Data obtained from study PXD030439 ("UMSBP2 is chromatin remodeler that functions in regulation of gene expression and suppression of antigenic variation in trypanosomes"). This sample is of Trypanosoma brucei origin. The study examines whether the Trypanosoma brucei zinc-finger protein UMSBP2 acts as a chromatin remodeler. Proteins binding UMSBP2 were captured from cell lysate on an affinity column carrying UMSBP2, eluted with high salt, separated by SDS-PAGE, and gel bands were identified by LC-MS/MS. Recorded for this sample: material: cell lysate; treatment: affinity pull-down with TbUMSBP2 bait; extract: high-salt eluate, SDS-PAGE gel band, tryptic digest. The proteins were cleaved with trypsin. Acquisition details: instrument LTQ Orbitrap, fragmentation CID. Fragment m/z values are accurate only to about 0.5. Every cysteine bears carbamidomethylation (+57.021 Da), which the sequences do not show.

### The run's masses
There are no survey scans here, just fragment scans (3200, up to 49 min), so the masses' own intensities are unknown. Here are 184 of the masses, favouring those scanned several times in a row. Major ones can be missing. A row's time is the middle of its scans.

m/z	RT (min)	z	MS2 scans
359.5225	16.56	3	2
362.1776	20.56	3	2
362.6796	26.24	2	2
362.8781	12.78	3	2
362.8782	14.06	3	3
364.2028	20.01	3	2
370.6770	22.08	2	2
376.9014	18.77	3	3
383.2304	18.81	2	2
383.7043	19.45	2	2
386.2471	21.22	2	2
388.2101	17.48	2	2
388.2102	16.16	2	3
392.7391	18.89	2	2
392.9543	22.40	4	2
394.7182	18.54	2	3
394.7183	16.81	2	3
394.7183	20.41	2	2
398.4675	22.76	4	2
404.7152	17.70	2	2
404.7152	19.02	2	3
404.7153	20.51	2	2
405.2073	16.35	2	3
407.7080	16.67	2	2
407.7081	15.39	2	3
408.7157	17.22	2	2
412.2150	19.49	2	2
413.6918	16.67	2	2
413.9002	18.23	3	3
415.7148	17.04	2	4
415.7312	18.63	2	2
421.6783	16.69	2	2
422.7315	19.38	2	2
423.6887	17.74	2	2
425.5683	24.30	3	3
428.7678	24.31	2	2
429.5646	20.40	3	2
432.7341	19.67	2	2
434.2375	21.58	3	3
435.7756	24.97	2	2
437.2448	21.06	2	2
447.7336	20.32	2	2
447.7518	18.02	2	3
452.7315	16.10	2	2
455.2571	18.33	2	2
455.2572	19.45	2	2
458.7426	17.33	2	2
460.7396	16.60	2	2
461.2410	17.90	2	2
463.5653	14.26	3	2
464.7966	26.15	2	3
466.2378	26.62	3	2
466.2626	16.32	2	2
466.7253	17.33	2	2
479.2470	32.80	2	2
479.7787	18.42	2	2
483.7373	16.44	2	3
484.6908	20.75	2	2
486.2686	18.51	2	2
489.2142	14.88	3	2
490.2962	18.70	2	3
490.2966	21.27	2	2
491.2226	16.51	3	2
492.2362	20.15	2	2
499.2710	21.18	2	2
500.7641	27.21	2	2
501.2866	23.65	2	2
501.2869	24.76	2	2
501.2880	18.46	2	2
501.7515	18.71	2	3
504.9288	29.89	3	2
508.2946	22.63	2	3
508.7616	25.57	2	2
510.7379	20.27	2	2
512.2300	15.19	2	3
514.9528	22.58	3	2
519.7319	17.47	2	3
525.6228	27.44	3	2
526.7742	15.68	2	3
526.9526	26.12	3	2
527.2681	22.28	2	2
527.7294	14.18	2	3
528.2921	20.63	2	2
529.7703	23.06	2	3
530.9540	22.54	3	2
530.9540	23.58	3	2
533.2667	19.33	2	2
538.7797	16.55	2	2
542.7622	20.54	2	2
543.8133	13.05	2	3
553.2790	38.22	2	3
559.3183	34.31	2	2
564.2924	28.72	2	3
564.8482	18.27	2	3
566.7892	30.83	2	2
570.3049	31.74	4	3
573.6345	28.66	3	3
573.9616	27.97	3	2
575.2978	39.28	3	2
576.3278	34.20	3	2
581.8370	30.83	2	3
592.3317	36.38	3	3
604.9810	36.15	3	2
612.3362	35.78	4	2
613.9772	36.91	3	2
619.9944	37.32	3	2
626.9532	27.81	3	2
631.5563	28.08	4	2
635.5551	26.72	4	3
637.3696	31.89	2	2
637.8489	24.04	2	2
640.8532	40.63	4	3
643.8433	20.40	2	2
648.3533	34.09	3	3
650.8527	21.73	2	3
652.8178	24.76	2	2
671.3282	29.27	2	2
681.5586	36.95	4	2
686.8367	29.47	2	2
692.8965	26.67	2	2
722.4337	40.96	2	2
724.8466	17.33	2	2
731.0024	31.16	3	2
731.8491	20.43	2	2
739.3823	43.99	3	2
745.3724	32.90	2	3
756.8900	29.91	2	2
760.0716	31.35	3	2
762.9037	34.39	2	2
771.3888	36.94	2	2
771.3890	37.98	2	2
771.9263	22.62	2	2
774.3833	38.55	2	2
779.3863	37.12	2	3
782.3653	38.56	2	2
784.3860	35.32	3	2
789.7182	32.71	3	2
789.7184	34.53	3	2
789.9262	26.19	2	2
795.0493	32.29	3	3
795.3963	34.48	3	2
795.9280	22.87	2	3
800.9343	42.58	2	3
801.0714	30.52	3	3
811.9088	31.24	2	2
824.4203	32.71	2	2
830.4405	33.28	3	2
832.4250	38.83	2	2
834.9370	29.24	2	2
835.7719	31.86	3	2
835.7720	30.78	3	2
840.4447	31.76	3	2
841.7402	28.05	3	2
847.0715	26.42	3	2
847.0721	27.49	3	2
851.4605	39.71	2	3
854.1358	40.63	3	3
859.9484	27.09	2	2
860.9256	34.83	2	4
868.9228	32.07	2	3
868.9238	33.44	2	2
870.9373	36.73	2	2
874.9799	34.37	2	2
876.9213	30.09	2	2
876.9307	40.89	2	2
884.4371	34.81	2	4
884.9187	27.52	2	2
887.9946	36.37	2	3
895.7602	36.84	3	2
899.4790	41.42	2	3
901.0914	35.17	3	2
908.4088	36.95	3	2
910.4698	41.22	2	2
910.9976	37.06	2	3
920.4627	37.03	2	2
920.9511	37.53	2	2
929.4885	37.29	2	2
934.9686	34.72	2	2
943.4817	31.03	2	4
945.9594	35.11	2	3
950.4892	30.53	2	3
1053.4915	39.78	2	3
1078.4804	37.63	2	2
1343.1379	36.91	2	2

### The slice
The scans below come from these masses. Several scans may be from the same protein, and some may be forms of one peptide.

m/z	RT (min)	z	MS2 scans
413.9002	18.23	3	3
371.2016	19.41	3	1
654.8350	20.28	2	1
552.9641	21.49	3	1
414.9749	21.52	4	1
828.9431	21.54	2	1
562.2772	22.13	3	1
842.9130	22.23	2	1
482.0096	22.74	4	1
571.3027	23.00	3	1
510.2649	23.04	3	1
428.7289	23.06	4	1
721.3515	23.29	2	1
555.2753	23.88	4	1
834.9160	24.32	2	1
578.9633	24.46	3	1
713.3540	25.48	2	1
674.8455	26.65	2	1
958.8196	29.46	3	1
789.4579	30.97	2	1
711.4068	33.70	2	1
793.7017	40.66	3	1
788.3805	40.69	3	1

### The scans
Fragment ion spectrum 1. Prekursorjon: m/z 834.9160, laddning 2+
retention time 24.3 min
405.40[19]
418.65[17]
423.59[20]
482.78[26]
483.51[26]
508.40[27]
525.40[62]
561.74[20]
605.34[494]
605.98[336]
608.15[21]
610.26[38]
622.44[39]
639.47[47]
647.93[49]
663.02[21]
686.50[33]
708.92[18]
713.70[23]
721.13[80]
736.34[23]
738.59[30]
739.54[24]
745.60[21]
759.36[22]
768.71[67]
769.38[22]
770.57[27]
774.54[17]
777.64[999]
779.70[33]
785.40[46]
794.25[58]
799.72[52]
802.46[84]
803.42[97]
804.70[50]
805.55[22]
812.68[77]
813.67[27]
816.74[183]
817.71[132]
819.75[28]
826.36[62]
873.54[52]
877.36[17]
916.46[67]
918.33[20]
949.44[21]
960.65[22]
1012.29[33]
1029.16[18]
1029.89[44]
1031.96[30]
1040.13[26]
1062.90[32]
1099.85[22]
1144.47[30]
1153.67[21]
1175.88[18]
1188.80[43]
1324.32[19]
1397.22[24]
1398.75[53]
Ranking:
1) DKTDYIMYNPRPR: 0.99
From: ATP-dependent 6-phosphofructokinase (pfk, O15648)
Assignments: y_12 2+ at 777.64, b_5-H2O or y_9 2+ at 605.34, y_6 at 802.46, y_7-NH3 at 916.46, y_4 at 525.40, y_5 at 639.47, y_6-NH3 at 785.40, y_5-NH3 at 622.44, b_9 at 1144.47, y_4-NH3 at 508.40, b_6 at 736.34, y_10 2+ at 663.02

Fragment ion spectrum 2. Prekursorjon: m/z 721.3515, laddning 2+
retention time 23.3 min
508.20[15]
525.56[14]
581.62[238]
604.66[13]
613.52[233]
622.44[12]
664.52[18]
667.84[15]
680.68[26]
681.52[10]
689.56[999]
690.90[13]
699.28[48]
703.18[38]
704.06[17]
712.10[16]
Ranking:
1) TDYIM(ox)YNPRPR: 0.60
From: ATP-dependent 6-phosphofructokinase (pfk, O15648), if the peptide is right
Assignments: y_9 2+ at 613.52

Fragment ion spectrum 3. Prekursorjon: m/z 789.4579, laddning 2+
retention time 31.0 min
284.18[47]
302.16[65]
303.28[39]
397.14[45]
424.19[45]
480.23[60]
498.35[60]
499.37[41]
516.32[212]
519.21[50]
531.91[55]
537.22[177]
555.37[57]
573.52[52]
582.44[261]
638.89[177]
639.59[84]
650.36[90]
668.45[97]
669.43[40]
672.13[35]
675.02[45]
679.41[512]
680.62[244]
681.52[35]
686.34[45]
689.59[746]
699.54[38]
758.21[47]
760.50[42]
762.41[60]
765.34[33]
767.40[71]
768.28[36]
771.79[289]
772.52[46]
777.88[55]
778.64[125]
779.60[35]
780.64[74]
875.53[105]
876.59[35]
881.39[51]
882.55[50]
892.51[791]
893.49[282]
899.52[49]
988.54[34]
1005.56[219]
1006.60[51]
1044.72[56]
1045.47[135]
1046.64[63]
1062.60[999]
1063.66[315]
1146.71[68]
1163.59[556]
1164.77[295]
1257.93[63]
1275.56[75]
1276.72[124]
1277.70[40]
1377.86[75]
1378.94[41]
Ranking:
1) SITLTGINVYNVKR: 0.99
From: ATP-dependent 6-phosphofructokinase (pfk, O15648)
Assignments: y_9 at 1062.60, y_7 at 892.51, y_12 2+ at 689.59, y_10 at 1163.59, y_5 at 679.41, y_9 13C at 1063.66, y_10 13C at 1164.77, y_7 13C at 893.49, y_10 2+ at 582.44, y_8 at 1005.56, b_5 or y_4 at 516.32, y_11 2+ at 638.89, b_10-NH3 at 1045.47, y_6 at 778.64, y_11 at 1276.72, y_7-NH3 at 875.53, b_7-H2O at 668.45, b_12 at 1275.56, y_12 at 1377.86, precursor-H2O 2+ at 780.64, y_10-NH3 at 1146.71, b_3 at 302.16, b_10-NH3 13C at 1046.64, b_6-H2O at 555.37, y_8 13C at 1006.60, b_9 at 899.52, b_3-H2O at 284.18, a_8 at 772.52, b_7 at 686.34, y_6-H2O at 760.50, y_12 13C at 1378.94, b_7-H2O 13C at 669.43, y_11 13C at 1277.70, y_7-NH3 13C at 876.59, y_6 13C at 779.60, y_8-NH3 at 988.54

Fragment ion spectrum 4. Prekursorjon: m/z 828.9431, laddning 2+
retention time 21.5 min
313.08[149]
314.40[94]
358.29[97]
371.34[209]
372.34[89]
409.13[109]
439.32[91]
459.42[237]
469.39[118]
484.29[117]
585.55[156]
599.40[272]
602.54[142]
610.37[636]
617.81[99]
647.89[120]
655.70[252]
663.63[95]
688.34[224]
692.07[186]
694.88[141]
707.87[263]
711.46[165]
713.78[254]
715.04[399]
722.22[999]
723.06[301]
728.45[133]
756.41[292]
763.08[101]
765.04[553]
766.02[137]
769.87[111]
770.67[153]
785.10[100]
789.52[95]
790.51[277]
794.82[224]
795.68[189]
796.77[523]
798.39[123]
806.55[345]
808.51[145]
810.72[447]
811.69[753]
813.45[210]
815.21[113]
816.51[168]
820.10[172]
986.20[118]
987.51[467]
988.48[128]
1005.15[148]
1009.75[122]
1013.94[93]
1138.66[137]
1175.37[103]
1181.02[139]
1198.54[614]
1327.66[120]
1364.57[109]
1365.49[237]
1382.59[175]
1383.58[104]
Ranking:
1) VDRLPGADYPNPSKK: 0.90
From: ATP-dependent 6-phosphofructokinase (pfk, O15648)
Assignments: y_13 2+ at 722.22, a_6 at 610.37, b_11 at 1198.54, b_9 at 987.51, b_8-H2O at 806.55, y_4 at 459.42, b_3 at 371.34, b_13 at 1382.59, precursor-H2O 2+ at 820.10, y_7-NH3 at 816.51, b_9 13C at 988.48, b_4 at 484.29, b_13 13C at 1383.58

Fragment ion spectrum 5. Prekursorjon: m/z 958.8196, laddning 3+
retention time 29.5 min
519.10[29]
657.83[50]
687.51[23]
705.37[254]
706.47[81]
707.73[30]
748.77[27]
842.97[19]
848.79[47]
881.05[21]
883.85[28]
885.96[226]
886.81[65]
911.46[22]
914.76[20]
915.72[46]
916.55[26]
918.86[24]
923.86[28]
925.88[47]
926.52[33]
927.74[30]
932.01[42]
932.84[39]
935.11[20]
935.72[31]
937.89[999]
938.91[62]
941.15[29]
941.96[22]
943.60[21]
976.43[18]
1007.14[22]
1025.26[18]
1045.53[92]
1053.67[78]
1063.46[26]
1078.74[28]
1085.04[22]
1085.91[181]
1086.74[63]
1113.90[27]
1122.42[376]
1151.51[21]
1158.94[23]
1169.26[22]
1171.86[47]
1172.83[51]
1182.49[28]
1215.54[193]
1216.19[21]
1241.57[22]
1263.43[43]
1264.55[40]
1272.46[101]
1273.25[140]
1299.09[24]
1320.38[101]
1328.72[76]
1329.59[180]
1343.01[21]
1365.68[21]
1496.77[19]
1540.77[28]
Ranking:
1) AM(ox)LNSVTQEDLKVDRLPGADYPNPSK: 0.90
From: ATP-dependent 6-phosphofructokinase (pfk, O15648)
Assignments: y_20 2+ at 1122.42, y_6 at 705.37, y_16 2+ at 885.96, b_22 2+ or y_22 2+ at 1215.54, b_20 2+ at 1085.91, b_12-NH3 at 1329.59, y_23 2+ or b_23 2+ at 1272.46, y_10 at 1045.53, y_6 13C at 706.47, y_21 2+ at 1171.86, b_16 2+ at 915.72

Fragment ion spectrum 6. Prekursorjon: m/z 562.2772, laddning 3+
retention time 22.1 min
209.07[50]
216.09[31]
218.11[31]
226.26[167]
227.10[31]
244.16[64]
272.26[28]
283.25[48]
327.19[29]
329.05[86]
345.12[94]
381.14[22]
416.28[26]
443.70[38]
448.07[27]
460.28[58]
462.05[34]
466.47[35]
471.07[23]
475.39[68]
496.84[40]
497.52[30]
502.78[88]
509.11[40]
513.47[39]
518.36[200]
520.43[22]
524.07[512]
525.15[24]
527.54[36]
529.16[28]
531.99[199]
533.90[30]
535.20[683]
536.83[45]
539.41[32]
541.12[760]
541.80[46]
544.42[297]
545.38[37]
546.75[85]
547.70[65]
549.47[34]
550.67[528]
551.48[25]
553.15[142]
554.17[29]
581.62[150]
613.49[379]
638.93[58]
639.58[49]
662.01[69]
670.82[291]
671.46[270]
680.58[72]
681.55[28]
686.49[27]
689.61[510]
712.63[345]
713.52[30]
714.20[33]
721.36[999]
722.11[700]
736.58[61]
Ranking:
1) DKTDYIM(ox)YNPRPR: 0.99
From: ATP-dependent 6-phosphofructokinase (pfk, O15648)
Assignments: y_11 2+ at 721.36, b_8 2+ or y_12 3+ at 524.07, y_9 2+ at 613.49, y_10 2+ at 670.82, y_8 2+ at 531.99, b_2-H2O at 226.26, b_3 at 345.12, b_2 at 244.16, b_4 at 460.28, a_2 at 216.09, y_2 at 272.26

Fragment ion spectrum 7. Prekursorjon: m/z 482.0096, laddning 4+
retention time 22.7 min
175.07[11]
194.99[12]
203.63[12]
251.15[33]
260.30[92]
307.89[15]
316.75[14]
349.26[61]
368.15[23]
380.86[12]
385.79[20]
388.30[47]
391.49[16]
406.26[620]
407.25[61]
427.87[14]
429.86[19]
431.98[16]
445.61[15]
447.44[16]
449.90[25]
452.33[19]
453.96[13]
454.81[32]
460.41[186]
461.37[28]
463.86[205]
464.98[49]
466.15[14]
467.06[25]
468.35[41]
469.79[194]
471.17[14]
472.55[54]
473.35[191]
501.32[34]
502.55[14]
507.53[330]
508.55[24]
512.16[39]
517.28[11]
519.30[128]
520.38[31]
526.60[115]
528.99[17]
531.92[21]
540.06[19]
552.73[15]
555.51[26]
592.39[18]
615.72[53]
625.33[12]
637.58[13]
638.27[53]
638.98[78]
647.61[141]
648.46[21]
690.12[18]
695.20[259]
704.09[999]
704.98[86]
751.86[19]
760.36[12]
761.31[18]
Ranking:
1) GRVTNIHHYGGTILGSSR: 0.90
From: ATP-dependent 6-phosphofructokinase (pfk, O15648)
Assignments: b_13 2+ at 704.09, y_4 at 406.26, b_14 3+ at 507.53, b_13-H2O 2+ at 695.20, b_13 3+ at 469.79, b_12 2+ at 647.61, y_5 at 519.30, b_15 3+ at 526.60, y_5 2+ at 260.30, y_4 13C at 407.25, y_3 at 349.26, y_4-H2O at 388.30, y_5-H2O at 501.32, y_5 13C at 520.38

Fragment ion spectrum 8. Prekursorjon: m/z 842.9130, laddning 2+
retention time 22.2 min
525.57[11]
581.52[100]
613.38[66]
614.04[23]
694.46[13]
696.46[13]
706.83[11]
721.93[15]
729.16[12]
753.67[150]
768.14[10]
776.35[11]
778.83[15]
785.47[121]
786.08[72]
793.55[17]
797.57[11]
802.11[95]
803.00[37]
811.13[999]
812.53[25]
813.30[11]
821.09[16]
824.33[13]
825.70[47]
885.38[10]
Ranking:
1) DKTDYIM(ox)YNPRPR: 0.90
From: ATP-dependent 6-phosphofructokinase (pfk, O15648)
Assignments: y_12 2+ or y_6-NH3 at 785.47, y_9 2+ at 613.38

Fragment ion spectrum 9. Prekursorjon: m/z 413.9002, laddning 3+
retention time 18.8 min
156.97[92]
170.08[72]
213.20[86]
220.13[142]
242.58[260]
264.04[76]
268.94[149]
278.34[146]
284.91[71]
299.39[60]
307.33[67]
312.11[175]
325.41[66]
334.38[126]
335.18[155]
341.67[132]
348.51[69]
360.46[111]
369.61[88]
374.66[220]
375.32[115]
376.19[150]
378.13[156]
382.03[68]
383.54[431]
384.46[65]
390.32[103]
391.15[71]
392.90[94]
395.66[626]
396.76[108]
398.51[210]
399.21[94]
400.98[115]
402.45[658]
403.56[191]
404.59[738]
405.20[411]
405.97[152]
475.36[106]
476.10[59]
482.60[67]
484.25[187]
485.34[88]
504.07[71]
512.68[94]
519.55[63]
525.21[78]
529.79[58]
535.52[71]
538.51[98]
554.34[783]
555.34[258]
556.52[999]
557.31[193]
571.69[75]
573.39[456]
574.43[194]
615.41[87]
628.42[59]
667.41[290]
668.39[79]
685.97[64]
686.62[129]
Ranking:
1) KGSQTAIELHR: 0.99
From: ATP-dependent 6-phosphofructokinase (pfk, O15648)
Assignments: y_10 2+ at 556.52, y_4 at 554.34, b_6 at 573.39, y_5 at 667.41, y_4 13C at 555.34, b_6 13C at 574.43, y_8 2+ or b_5-H2O at 484.25, y_2 at 312.11, y_5 2+ at 334.38

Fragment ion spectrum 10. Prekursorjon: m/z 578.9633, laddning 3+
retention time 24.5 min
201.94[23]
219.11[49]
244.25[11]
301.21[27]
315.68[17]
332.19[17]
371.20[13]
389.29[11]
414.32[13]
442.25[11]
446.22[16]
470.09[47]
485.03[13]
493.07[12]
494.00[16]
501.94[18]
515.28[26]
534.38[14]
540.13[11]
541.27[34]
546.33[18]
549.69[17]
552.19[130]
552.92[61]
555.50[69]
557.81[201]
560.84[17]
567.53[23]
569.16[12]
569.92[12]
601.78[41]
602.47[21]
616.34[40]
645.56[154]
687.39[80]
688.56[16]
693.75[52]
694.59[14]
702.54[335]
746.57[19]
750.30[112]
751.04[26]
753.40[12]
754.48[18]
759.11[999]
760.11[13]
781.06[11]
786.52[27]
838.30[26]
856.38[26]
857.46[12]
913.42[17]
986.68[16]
Ranking:
1) AM(ox)LNSVTQEDLKVDR: 0.99
From: ATP-dependent 6-phosphofructokinase (pfk, O15648)
Assignments: y_13 2+ at 759.11, y_12 2+ at 702.54, y_11 2+ at 645.56, y_9 2+ at 552.19, y_13-H2O 2+ or y_13-NH3 2+ at 750.30, y_14 3+ at 555.50, b_2 at 219.11, y_10 2+ at 601.78, b_5-H2O at 515.28, y_7-H2O at 856.38, y_7-H2O 13C at 857.46

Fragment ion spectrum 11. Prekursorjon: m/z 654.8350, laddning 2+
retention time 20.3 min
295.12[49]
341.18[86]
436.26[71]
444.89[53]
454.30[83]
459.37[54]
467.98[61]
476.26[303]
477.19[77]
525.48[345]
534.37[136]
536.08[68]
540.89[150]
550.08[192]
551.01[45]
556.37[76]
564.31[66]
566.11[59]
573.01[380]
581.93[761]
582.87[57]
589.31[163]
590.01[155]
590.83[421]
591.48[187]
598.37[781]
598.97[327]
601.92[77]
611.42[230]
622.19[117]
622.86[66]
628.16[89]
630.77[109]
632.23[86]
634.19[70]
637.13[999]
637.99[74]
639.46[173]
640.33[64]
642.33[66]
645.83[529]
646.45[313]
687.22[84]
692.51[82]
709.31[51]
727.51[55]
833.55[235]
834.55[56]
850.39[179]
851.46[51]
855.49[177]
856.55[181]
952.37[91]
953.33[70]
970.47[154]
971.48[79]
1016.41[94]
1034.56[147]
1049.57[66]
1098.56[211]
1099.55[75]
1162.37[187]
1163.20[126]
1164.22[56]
Compared with scan 4, this peptide measures about 348.22 Da lighter. Shared peaks include that scan's y_4. Moved by the same mass: that scan's b_9 to 639.46 (b_6 here), b_11 to 850.39 (b_8 here), b_13 to 1034.56 (b_10 here).
Ranking:
1) LPGADYPNPSKK with a sodium ion in place of a proton (+21.982 Da); the site is not settled: 0.90
From: ATP-dependent 6-phosphofructokinase (pfk, O15648)
Assignments: y_11 2+ at 598.37, b_11 2+ at 581.93, precursor-H2O 2+ at 645.83, b_5 at 476.26, y_7 at 833.55, y_10 at 1098.56, y_10 2+ at 550.08, b_11 at 1162.37, b_8 at 850.39, b_6 at 639.46, y_8 at 970.47, b_10 at 1034.56, b_11 13C at 1163.20, b_10-H2O at 1016.41, y_8 13C at 971.48, b_5 13C at 477.19, y_5-NH3 at 556.37, y_10 13C at 1099.55, b_6 13C at 640.33, y_7 13C at 834.55, y_4 at 459.37, b_8 13C at 851.46

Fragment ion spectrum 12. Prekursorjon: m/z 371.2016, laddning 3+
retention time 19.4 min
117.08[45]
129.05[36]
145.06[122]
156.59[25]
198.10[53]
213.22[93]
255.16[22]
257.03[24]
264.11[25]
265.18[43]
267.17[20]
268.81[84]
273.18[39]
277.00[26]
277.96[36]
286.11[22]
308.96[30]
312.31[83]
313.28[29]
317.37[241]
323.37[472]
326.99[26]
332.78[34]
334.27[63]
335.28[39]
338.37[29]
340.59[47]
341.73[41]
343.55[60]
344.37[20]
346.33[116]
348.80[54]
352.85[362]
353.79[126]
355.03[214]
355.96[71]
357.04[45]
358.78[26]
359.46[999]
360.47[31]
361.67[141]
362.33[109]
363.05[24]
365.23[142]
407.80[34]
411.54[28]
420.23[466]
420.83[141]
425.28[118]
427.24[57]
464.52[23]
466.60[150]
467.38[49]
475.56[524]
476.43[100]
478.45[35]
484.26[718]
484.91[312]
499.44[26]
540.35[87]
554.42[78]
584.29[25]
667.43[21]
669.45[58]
Relative to scan 9, this peptide measures about 128.10 Da lighter. Recurring here: that scan's y_2, y_4, y_5 and y_5 2+.
Ranking:
1) GSQTAIELHR: 0.99
From: ATP-dependent 6-phosphofructokinase (pfk, O15648)
Assignments: y_8 2+ at 484.26, y_8 3+ at 323.37, y_7 2+ at 420.23, precursor-H2O 3+ at 365.23, b_2 at 145.06, y_3 at 425.28, a_4 or y_9-H2O 3+ at 346.33, y_3 2+ at 213.22, b_6-H2O at 540.35, y_2 at 312.31, y_4 at 554.42, y_5 2+ at 334.27, a_2 at 117.08, b_3 at 273.18, y_5 at 667.43

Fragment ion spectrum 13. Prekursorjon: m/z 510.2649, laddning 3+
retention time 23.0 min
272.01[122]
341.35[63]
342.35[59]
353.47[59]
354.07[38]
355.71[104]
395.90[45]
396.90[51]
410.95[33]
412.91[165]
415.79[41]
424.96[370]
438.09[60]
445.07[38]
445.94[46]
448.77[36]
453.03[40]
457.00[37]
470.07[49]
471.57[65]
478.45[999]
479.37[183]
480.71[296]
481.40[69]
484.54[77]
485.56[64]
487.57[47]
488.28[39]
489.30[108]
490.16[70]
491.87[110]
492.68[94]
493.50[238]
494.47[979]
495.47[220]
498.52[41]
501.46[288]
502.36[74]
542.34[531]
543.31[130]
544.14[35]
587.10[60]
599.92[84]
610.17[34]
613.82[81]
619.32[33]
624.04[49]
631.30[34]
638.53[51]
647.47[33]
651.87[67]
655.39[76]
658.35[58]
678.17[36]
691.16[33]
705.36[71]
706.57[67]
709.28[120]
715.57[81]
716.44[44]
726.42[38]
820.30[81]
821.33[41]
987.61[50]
Ranking:
1) VDRLPGADYPNPSK: 0.90
From: ATP-dependent 6-phosphofructokinase (pfk, O15648)
Assignments: b_9 2+ at 494.47, y_5 at 542.34, b_8 2+ at 412.91, y_5 13C at 543.31, y_5 2+ at 272.01, b_7 at 709.28, b_11 2+ at 599.92, y_13 2+ at 715.57, y_7 at 820.30, y_6 at 705.36, b_9 at 987.61, y_7 13C at 821.33, y_7 2+ at 410.95

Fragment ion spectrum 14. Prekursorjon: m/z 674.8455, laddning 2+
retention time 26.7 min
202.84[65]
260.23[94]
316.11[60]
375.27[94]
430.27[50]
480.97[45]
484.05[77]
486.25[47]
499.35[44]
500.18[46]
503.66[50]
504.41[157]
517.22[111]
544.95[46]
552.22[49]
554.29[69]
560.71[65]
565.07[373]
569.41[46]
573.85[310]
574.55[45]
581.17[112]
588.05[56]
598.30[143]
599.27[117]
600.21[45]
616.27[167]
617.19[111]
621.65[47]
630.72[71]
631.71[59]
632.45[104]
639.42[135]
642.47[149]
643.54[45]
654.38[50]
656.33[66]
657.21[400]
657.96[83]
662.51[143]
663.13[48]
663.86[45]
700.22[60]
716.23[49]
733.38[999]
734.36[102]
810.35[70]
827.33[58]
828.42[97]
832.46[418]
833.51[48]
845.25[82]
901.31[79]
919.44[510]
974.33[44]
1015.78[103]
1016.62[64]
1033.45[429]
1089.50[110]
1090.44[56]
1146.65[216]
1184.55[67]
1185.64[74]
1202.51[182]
Ranking:
1) AMLNSVTQEDLK: 0.99
From: ATP-dependent 6-phosphofructokinase (pfk, O15648)
Assignments: y_6 at 733.38, y_8 at 919.44, y_9 at 1033.45, y_7 at 832.46, y_10 2+ at 573.85, y_10 at 1146.65, b_11 at 1202.51, b_6 at 616.27, y_4 at 504.41, b_6-H2O at 598.30, y_11 2+ at 639.42, b_5 at 517.22, b_10 at 1089.50, y_5 at 632.45, y_6 13C at 734.36, b_8-NH3 at 828.42, y_2 at 260.23, y_3 at 375.27, b_11-NH3 at 1185.64, b_11-H2O at 1184.55, b_3 at 316.11, b_8-H2O at 827.33, b_10 13C at 1090.44, b_4 at 430.27, y_7 13C at 833.51, y_4-H2O at 486.25, b_5-NH3 at 500.18, b_5-H2O at 499.35, b_9 at 974.33

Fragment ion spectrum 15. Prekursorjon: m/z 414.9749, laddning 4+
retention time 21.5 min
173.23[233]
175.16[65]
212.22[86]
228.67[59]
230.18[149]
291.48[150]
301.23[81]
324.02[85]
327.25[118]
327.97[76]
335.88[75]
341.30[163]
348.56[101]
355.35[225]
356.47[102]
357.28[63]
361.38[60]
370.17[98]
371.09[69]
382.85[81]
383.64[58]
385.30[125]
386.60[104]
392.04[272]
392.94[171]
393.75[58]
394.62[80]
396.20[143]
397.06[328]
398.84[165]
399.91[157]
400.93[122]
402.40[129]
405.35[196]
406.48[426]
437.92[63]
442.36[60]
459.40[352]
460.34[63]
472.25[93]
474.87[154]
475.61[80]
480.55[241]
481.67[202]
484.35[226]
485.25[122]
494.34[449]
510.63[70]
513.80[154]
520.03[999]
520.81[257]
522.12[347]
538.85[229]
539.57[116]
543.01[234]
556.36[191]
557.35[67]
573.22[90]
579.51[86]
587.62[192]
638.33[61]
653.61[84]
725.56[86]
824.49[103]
Compared with scan 13, the neutral mass is about 128.10 Da heavier. Recurring here: that scan's b_9 2+. Shifted by that mass, divided by the ion's charge: that scan's y_5 2+ to 335.88 (y_6 2+ here), y_7 2+ to 474.87 (y_8 2+ here).
Ranking:
1) VDRLPGADYPNPSKK: 0.99
From: ATP-dependent 6-phosphofructokinase (pfk, O15648)
Assignments: y_14 3+ at 520.03, b_9 2+ at 494.34, y_4 at 459.40, b_10 2+ at 543.01, y_10 2+ at 538.85, b_4 at 484.35, b_7 2+ at 355.35, y_11 2+ at 587.62, y_5-NH3 at 556.36, y_8 2+ at 474.87, b_8 at 824.49, y_5 at 573.22, y_6 2+ at 335.88, y_9 2+ at 510.63, y_5-NH3 13C at 557.35, y_4 13C at 460.34, b_6 at 638.33, y_4-NH3 at 442.36

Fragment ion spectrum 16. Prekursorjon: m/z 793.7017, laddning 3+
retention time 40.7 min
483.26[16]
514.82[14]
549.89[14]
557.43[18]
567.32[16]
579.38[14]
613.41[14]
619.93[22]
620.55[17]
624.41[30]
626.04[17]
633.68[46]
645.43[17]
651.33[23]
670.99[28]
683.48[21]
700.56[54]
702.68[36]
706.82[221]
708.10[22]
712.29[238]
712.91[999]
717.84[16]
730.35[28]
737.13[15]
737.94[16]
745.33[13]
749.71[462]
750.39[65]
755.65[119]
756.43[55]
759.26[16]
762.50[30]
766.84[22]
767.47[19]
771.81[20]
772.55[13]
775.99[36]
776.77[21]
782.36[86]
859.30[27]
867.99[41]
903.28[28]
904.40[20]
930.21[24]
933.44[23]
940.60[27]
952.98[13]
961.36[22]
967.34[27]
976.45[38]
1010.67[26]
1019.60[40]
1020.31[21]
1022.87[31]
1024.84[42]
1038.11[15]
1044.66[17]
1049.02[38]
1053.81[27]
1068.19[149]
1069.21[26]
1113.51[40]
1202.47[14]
Ranking: unassigned

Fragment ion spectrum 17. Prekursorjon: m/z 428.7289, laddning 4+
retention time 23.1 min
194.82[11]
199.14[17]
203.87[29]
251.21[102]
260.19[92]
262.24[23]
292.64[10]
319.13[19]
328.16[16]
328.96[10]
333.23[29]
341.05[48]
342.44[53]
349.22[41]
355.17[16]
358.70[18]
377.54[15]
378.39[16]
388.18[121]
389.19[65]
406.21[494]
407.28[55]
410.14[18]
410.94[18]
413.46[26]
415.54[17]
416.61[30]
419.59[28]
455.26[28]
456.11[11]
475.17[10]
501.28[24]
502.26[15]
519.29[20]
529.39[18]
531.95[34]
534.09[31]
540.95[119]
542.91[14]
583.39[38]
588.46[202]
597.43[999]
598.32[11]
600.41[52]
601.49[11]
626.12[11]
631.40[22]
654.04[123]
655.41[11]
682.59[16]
Relative to scan 7, this peptide measures about 213.12 Da lighter. The peaks in common include scan 7's y_3, y_4 and y_5 2+. Moved by the same mass, divided by the ion's charge: scan 7's b_12 2+ to 540.95 (b_10 2+ here), b_13 2+ to 597.43 (b_11 2+ here).
Ranking:
1) VTNIHHYGGTILGSSR: 0.90
From: ATP-dependent 6-phosphofructokinase (pfk, O15648)
Assignments: b_11 2+ at 597.43, y_4 at 406.21, b_11-H2O 2+ at 588.46, b_12 2+ at 654.04, y_4-H2O at 388.18, b_10 2+ at 540.95, y_5 2+ at 260.19, y_4 13C at 407.28, y_3 at 349.22, y_4 2+ at 203.87, y_5-H2O at 501.28, y_2 at 262.24

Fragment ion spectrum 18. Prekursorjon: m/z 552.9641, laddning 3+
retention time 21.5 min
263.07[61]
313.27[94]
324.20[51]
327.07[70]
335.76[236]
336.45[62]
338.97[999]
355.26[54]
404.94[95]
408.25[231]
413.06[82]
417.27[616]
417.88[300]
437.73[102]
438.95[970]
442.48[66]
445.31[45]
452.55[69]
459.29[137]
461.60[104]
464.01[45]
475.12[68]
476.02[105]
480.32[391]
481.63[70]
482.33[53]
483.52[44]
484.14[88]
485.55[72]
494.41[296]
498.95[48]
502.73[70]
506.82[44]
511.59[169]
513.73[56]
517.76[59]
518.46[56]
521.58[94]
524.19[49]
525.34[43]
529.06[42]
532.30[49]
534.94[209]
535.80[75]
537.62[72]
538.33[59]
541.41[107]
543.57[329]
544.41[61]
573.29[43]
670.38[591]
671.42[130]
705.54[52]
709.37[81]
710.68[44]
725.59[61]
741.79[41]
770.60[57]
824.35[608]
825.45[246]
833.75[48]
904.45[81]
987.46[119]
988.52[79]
Same neutral mass as scan 15, in a different charge state and at about the same time. Shared peaks include scan 15's b_4, b_7 2+, b_8, b_9 2+, y_4, y_5 and y_6 2+.
Ranking:
1) VDRLPGADYPNPSKK: 0.99
From: ATP-dependent 6-phosphofructokinase (pfk, O15648)
Assignments: y_7 2+ at 417.27, b_8 at 824.35, y_6 at 670.38, b_9 2+ at 494.41, b_8 13C at 825.45, y_6 2+ at 335.76, y_7-H2O 2+ at 408.25, y_4 at 459.29, y_6 13C at 671.42, b_9 at 987.46, b_4 at 484.14, b_8 2+ at 413.06, b_7 at 709.37, b_9 13C at 988.52, b_7 2+ at 355.26, y_5 at 573.29

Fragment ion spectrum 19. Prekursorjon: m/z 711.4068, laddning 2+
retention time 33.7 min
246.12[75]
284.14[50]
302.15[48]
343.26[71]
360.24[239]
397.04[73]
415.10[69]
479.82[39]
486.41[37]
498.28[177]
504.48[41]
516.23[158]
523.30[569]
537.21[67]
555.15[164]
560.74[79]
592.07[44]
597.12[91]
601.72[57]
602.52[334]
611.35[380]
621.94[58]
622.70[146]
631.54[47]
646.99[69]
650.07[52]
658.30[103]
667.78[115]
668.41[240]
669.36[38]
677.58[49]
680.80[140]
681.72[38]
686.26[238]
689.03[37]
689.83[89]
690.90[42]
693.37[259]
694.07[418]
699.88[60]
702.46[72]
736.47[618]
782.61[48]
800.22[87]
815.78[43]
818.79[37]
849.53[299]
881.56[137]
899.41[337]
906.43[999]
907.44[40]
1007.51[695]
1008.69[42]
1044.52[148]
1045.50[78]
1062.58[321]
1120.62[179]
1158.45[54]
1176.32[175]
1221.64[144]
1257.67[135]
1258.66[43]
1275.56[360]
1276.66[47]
Relative to scan 3, the neutral mass is about 156.10 Da lighter. Recurring here: scan 3's b_3, b_7, b_9 and b_12. Shifted by that mass: scan 3's y_5 to 523.30 (y_4 here), y_7 to 736.47 (y_6 here), y_8 to 849.53 (y_7 here), y_9 to 906.43 (y_8 here), y_10 to 1007.51 (y_9 here).
Ranking:
1) SITLTGINVYNVK: 0.99
From: ATP-dependent 6-phosphofructokinase (pfk, O15648)
Assignments: y_8 at 906.43, y_9 at 1007.51, y_6 at 736.47, y_4 at 523.30, y_11 2+ at 611.35, b_12 at 1275.56, b_9 at 899.41, y_11-H2O 2+ at 602.52, b_10 at 1062.58, y_7 at 849.53, b_7-H2O at 668.41, y_3 at 360.24, b_7 at 686.26, y_10 at 1120.62, b_5-H2O at 498.28, b_5 at 516.23, b_10-H2O at 1044.52, y_11 at 1221.64, b_9-H2O at 881.56, b_12-H2O at 1257.67, y_12 2+ at 667.78, y_10 2+ at 560.74, y_2 at 246.12, precursor-H2O 2+ at 702.46, y_3-NH3 at 343.26, b_4 at 415.10, b_3-H2O at 284.14, b_3 at 302.15, b_12 13C at 1276.66, y_9 13C at 1008.69, y_9 2+ at 504.48, y_8 13C at 907.44

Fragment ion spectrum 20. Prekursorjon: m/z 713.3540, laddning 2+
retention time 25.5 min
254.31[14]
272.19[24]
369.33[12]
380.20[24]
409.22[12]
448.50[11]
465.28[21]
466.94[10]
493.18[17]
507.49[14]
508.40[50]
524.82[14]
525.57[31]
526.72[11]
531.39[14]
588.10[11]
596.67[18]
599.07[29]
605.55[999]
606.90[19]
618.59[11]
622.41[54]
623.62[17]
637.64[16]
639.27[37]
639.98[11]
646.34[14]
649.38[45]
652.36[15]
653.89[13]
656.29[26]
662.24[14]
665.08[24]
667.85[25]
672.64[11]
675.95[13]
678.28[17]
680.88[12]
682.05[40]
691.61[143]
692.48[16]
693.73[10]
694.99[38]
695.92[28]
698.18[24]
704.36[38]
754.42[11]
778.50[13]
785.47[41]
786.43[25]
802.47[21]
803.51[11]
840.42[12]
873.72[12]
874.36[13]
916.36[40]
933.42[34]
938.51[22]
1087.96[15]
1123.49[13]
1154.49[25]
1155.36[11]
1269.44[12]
Relative to scan 1, this peptide measures about 243.12 Da lighter. Recurring here: that scan's y_4, y_5 and y_6.
Ranking:
1) TDYIMYNPRPR: 0.99
From: ATP-dependent 6-phosphofructokinase (pfk, O15648)
Assignments: y_9 2+ at 605.55, y_5-NH3 at 622.41, y_4-NH3 at 508.40, y_6-NH3 at 785.47, y_7-NH3 at 916.36, precursor-H2O 2+ at 704.36, y_5 at 639.27, y_7 at 933.42, y_4 at 525.57, b_9 at 1154.49, y_6-NH3 13C at 786.43, y_2 at 272.19, b_3 at 380.20, y_6 at 802.47, a_4 at 465.28, y_6 13C at 803.51, y_4 13C at 526.72, b_9 13C at 1155.36

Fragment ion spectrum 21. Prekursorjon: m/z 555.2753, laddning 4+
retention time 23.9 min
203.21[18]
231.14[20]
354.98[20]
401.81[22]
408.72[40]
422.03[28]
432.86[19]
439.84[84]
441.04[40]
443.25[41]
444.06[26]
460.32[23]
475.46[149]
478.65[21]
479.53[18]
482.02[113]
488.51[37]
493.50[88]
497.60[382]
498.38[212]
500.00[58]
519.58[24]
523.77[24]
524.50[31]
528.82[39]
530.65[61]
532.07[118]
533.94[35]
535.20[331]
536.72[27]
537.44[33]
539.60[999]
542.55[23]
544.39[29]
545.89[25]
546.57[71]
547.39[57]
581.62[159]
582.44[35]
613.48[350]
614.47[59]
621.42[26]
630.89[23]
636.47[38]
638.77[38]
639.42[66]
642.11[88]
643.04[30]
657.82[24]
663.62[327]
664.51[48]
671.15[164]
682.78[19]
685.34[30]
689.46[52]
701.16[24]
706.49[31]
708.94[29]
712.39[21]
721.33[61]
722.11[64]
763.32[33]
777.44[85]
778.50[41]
Compared with scan 6, this peptide measures about 533.26 Da heavier. Recurring here: that scan's y_8 2+, y_9 2+ and y_10 2+. Moved by the same mass: that scan's b_2 to 777.44 (b_6 here).
Ranking:
1) TEFRDKTDYIM(ox)YNPRPR: 0.99
From: ATP-dependent 6-phosphofructokinase (pfk, O15648)
Assignments: b_8 2+ at 497.60, y_9 2+ at 613.48, y_15 3+ at 663.62, y_10 2+ at 671.15, y_7 2+ or y_11-H2O 3+ at 475.46, y_8 2+ at 532.07, b_6 at 777.44, b_7 2+ at 439.84, y_5 at 639.42, b_6 13C at 778.50, b_2 at 231.14

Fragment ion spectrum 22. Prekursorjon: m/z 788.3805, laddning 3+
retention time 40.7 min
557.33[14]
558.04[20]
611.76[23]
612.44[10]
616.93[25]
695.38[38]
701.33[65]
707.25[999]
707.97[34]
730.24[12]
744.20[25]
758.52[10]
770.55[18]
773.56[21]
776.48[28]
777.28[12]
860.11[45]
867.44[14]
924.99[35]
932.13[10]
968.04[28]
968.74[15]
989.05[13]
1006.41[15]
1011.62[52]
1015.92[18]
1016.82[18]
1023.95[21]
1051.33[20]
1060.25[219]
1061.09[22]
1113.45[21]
Ranking: unassigned

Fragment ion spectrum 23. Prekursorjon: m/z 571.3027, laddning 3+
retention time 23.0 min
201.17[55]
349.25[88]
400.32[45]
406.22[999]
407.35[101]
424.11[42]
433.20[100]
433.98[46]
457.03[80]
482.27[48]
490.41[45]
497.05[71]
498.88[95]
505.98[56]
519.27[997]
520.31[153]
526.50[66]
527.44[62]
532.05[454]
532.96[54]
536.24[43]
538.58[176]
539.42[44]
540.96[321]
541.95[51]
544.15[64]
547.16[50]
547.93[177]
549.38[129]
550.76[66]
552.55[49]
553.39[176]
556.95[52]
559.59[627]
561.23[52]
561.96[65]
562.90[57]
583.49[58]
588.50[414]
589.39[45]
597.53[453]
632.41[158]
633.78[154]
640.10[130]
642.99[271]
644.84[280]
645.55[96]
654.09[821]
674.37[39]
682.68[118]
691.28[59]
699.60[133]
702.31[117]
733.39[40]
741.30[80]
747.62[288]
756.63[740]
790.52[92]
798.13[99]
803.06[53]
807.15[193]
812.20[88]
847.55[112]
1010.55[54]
The same neutral mass as scan 17, at another charge and at about the same time. Shared peaks include that scan's b_10 2+, b_11 2+, b_12 2+, y_3 and y_4.
Ranking:
1) VTNIHHYGGTILGSSR: 0.99
From: ATP-dependent 6-phosphofructokinase (pfk, O15648)
Assignments: y_4 at 406.22, y_5 at 519.27, b_12 2+ at 654.09, y_14 2+ at 756.63, b_11 2+ at 597.53, b_11-H2O 2+ at 588.50, b_10 2+ at 540.96, y_14-H2O 2+ at 747.62, b_12-H2O 2+ at 644.84, y_12 2+ at 642.99, y_15 2+ at 807.15, y_15 3+ at 538.58, y_6 at 632.41, y_12-H2O 2+ at 633.78, y_5 13C at 520.31, y_13 2+ at 699.60, b_13 2+ at 682.68, b_6 at 702.31, y_9 at 847.55, y_4 13C at 407.35, b_7 2+ at 433.20, y_15-H2O 2+ at 798.13, y_8 at 790.52, y_3 at 349.25, y_10 2+ at 505.98, b_2 at 201.17, y_10 at 1010.55, b_9 2+ at 490.41, y_7 at 733.39

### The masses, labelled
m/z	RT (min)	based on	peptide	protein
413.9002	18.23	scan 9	KGSQTAIELHR	pfk
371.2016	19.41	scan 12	GSQTAIELHR	pfk
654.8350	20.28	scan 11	LPGADYPNPSKK with a sodium ion in place of a proton (+21.982 Da); the site is not settled	pfk
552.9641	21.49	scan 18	VDRLPGADYPNPSKK	pfk
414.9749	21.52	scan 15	VDRLPGADYPNPSKK	pfk
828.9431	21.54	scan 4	VDRLPGADYPNPSKK	pfk
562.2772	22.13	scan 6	DKTDYIM(ox)YNPRPR	pfk
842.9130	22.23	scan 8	DKTDYIM(ox)YNPRPR	pfk
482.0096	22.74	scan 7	GRVTNIHHYGGTILGSSR	pfk
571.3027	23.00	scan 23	VTNIHHYGGTILGSSR	pfk
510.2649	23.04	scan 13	VDRLPGADYPNPSK	pfk
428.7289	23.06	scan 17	VTNIHHYGGTILGSSR	pfk
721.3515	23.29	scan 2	TDYIM(ox)YNPRPR (uncertain)	pfk, if the peptide is right
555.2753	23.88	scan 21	TEFRDKTDYIM(ox)YNPRPR	pfk
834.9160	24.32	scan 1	DKTDYIMYNPRPR	pfk
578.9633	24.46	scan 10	AM(ox)LNSVTQEDLKVDR	pfk
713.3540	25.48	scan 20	TDYIMYNPRPR	pfk
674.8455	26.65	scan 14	AMLNSVTQEDLK	pfk
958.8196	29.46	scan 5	AM(ox)LNSVTQEDLKVDRLPGADYPNPSK	pfk
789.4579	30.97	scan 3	SITLTGINVYNVKR	pfk
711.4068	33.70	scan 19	SITLTGINVYNVK	pfk
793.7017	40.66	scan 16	no label	-
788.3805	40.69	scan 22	no label	-

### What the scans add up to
- Scans 1, 3, 4, 5, 6, 7, 8, 9, 10, 11, 12, 13, 14, 15, 17, 18, 19, 20, 21 and 23: 15 peptides of ATP-dependent 6-phosphofructokinase (pfk, O15648). These scans cover residues 19-45, 50-66, 118-131 and 145-173 of its 487 residues. Scan 2 may belong here too.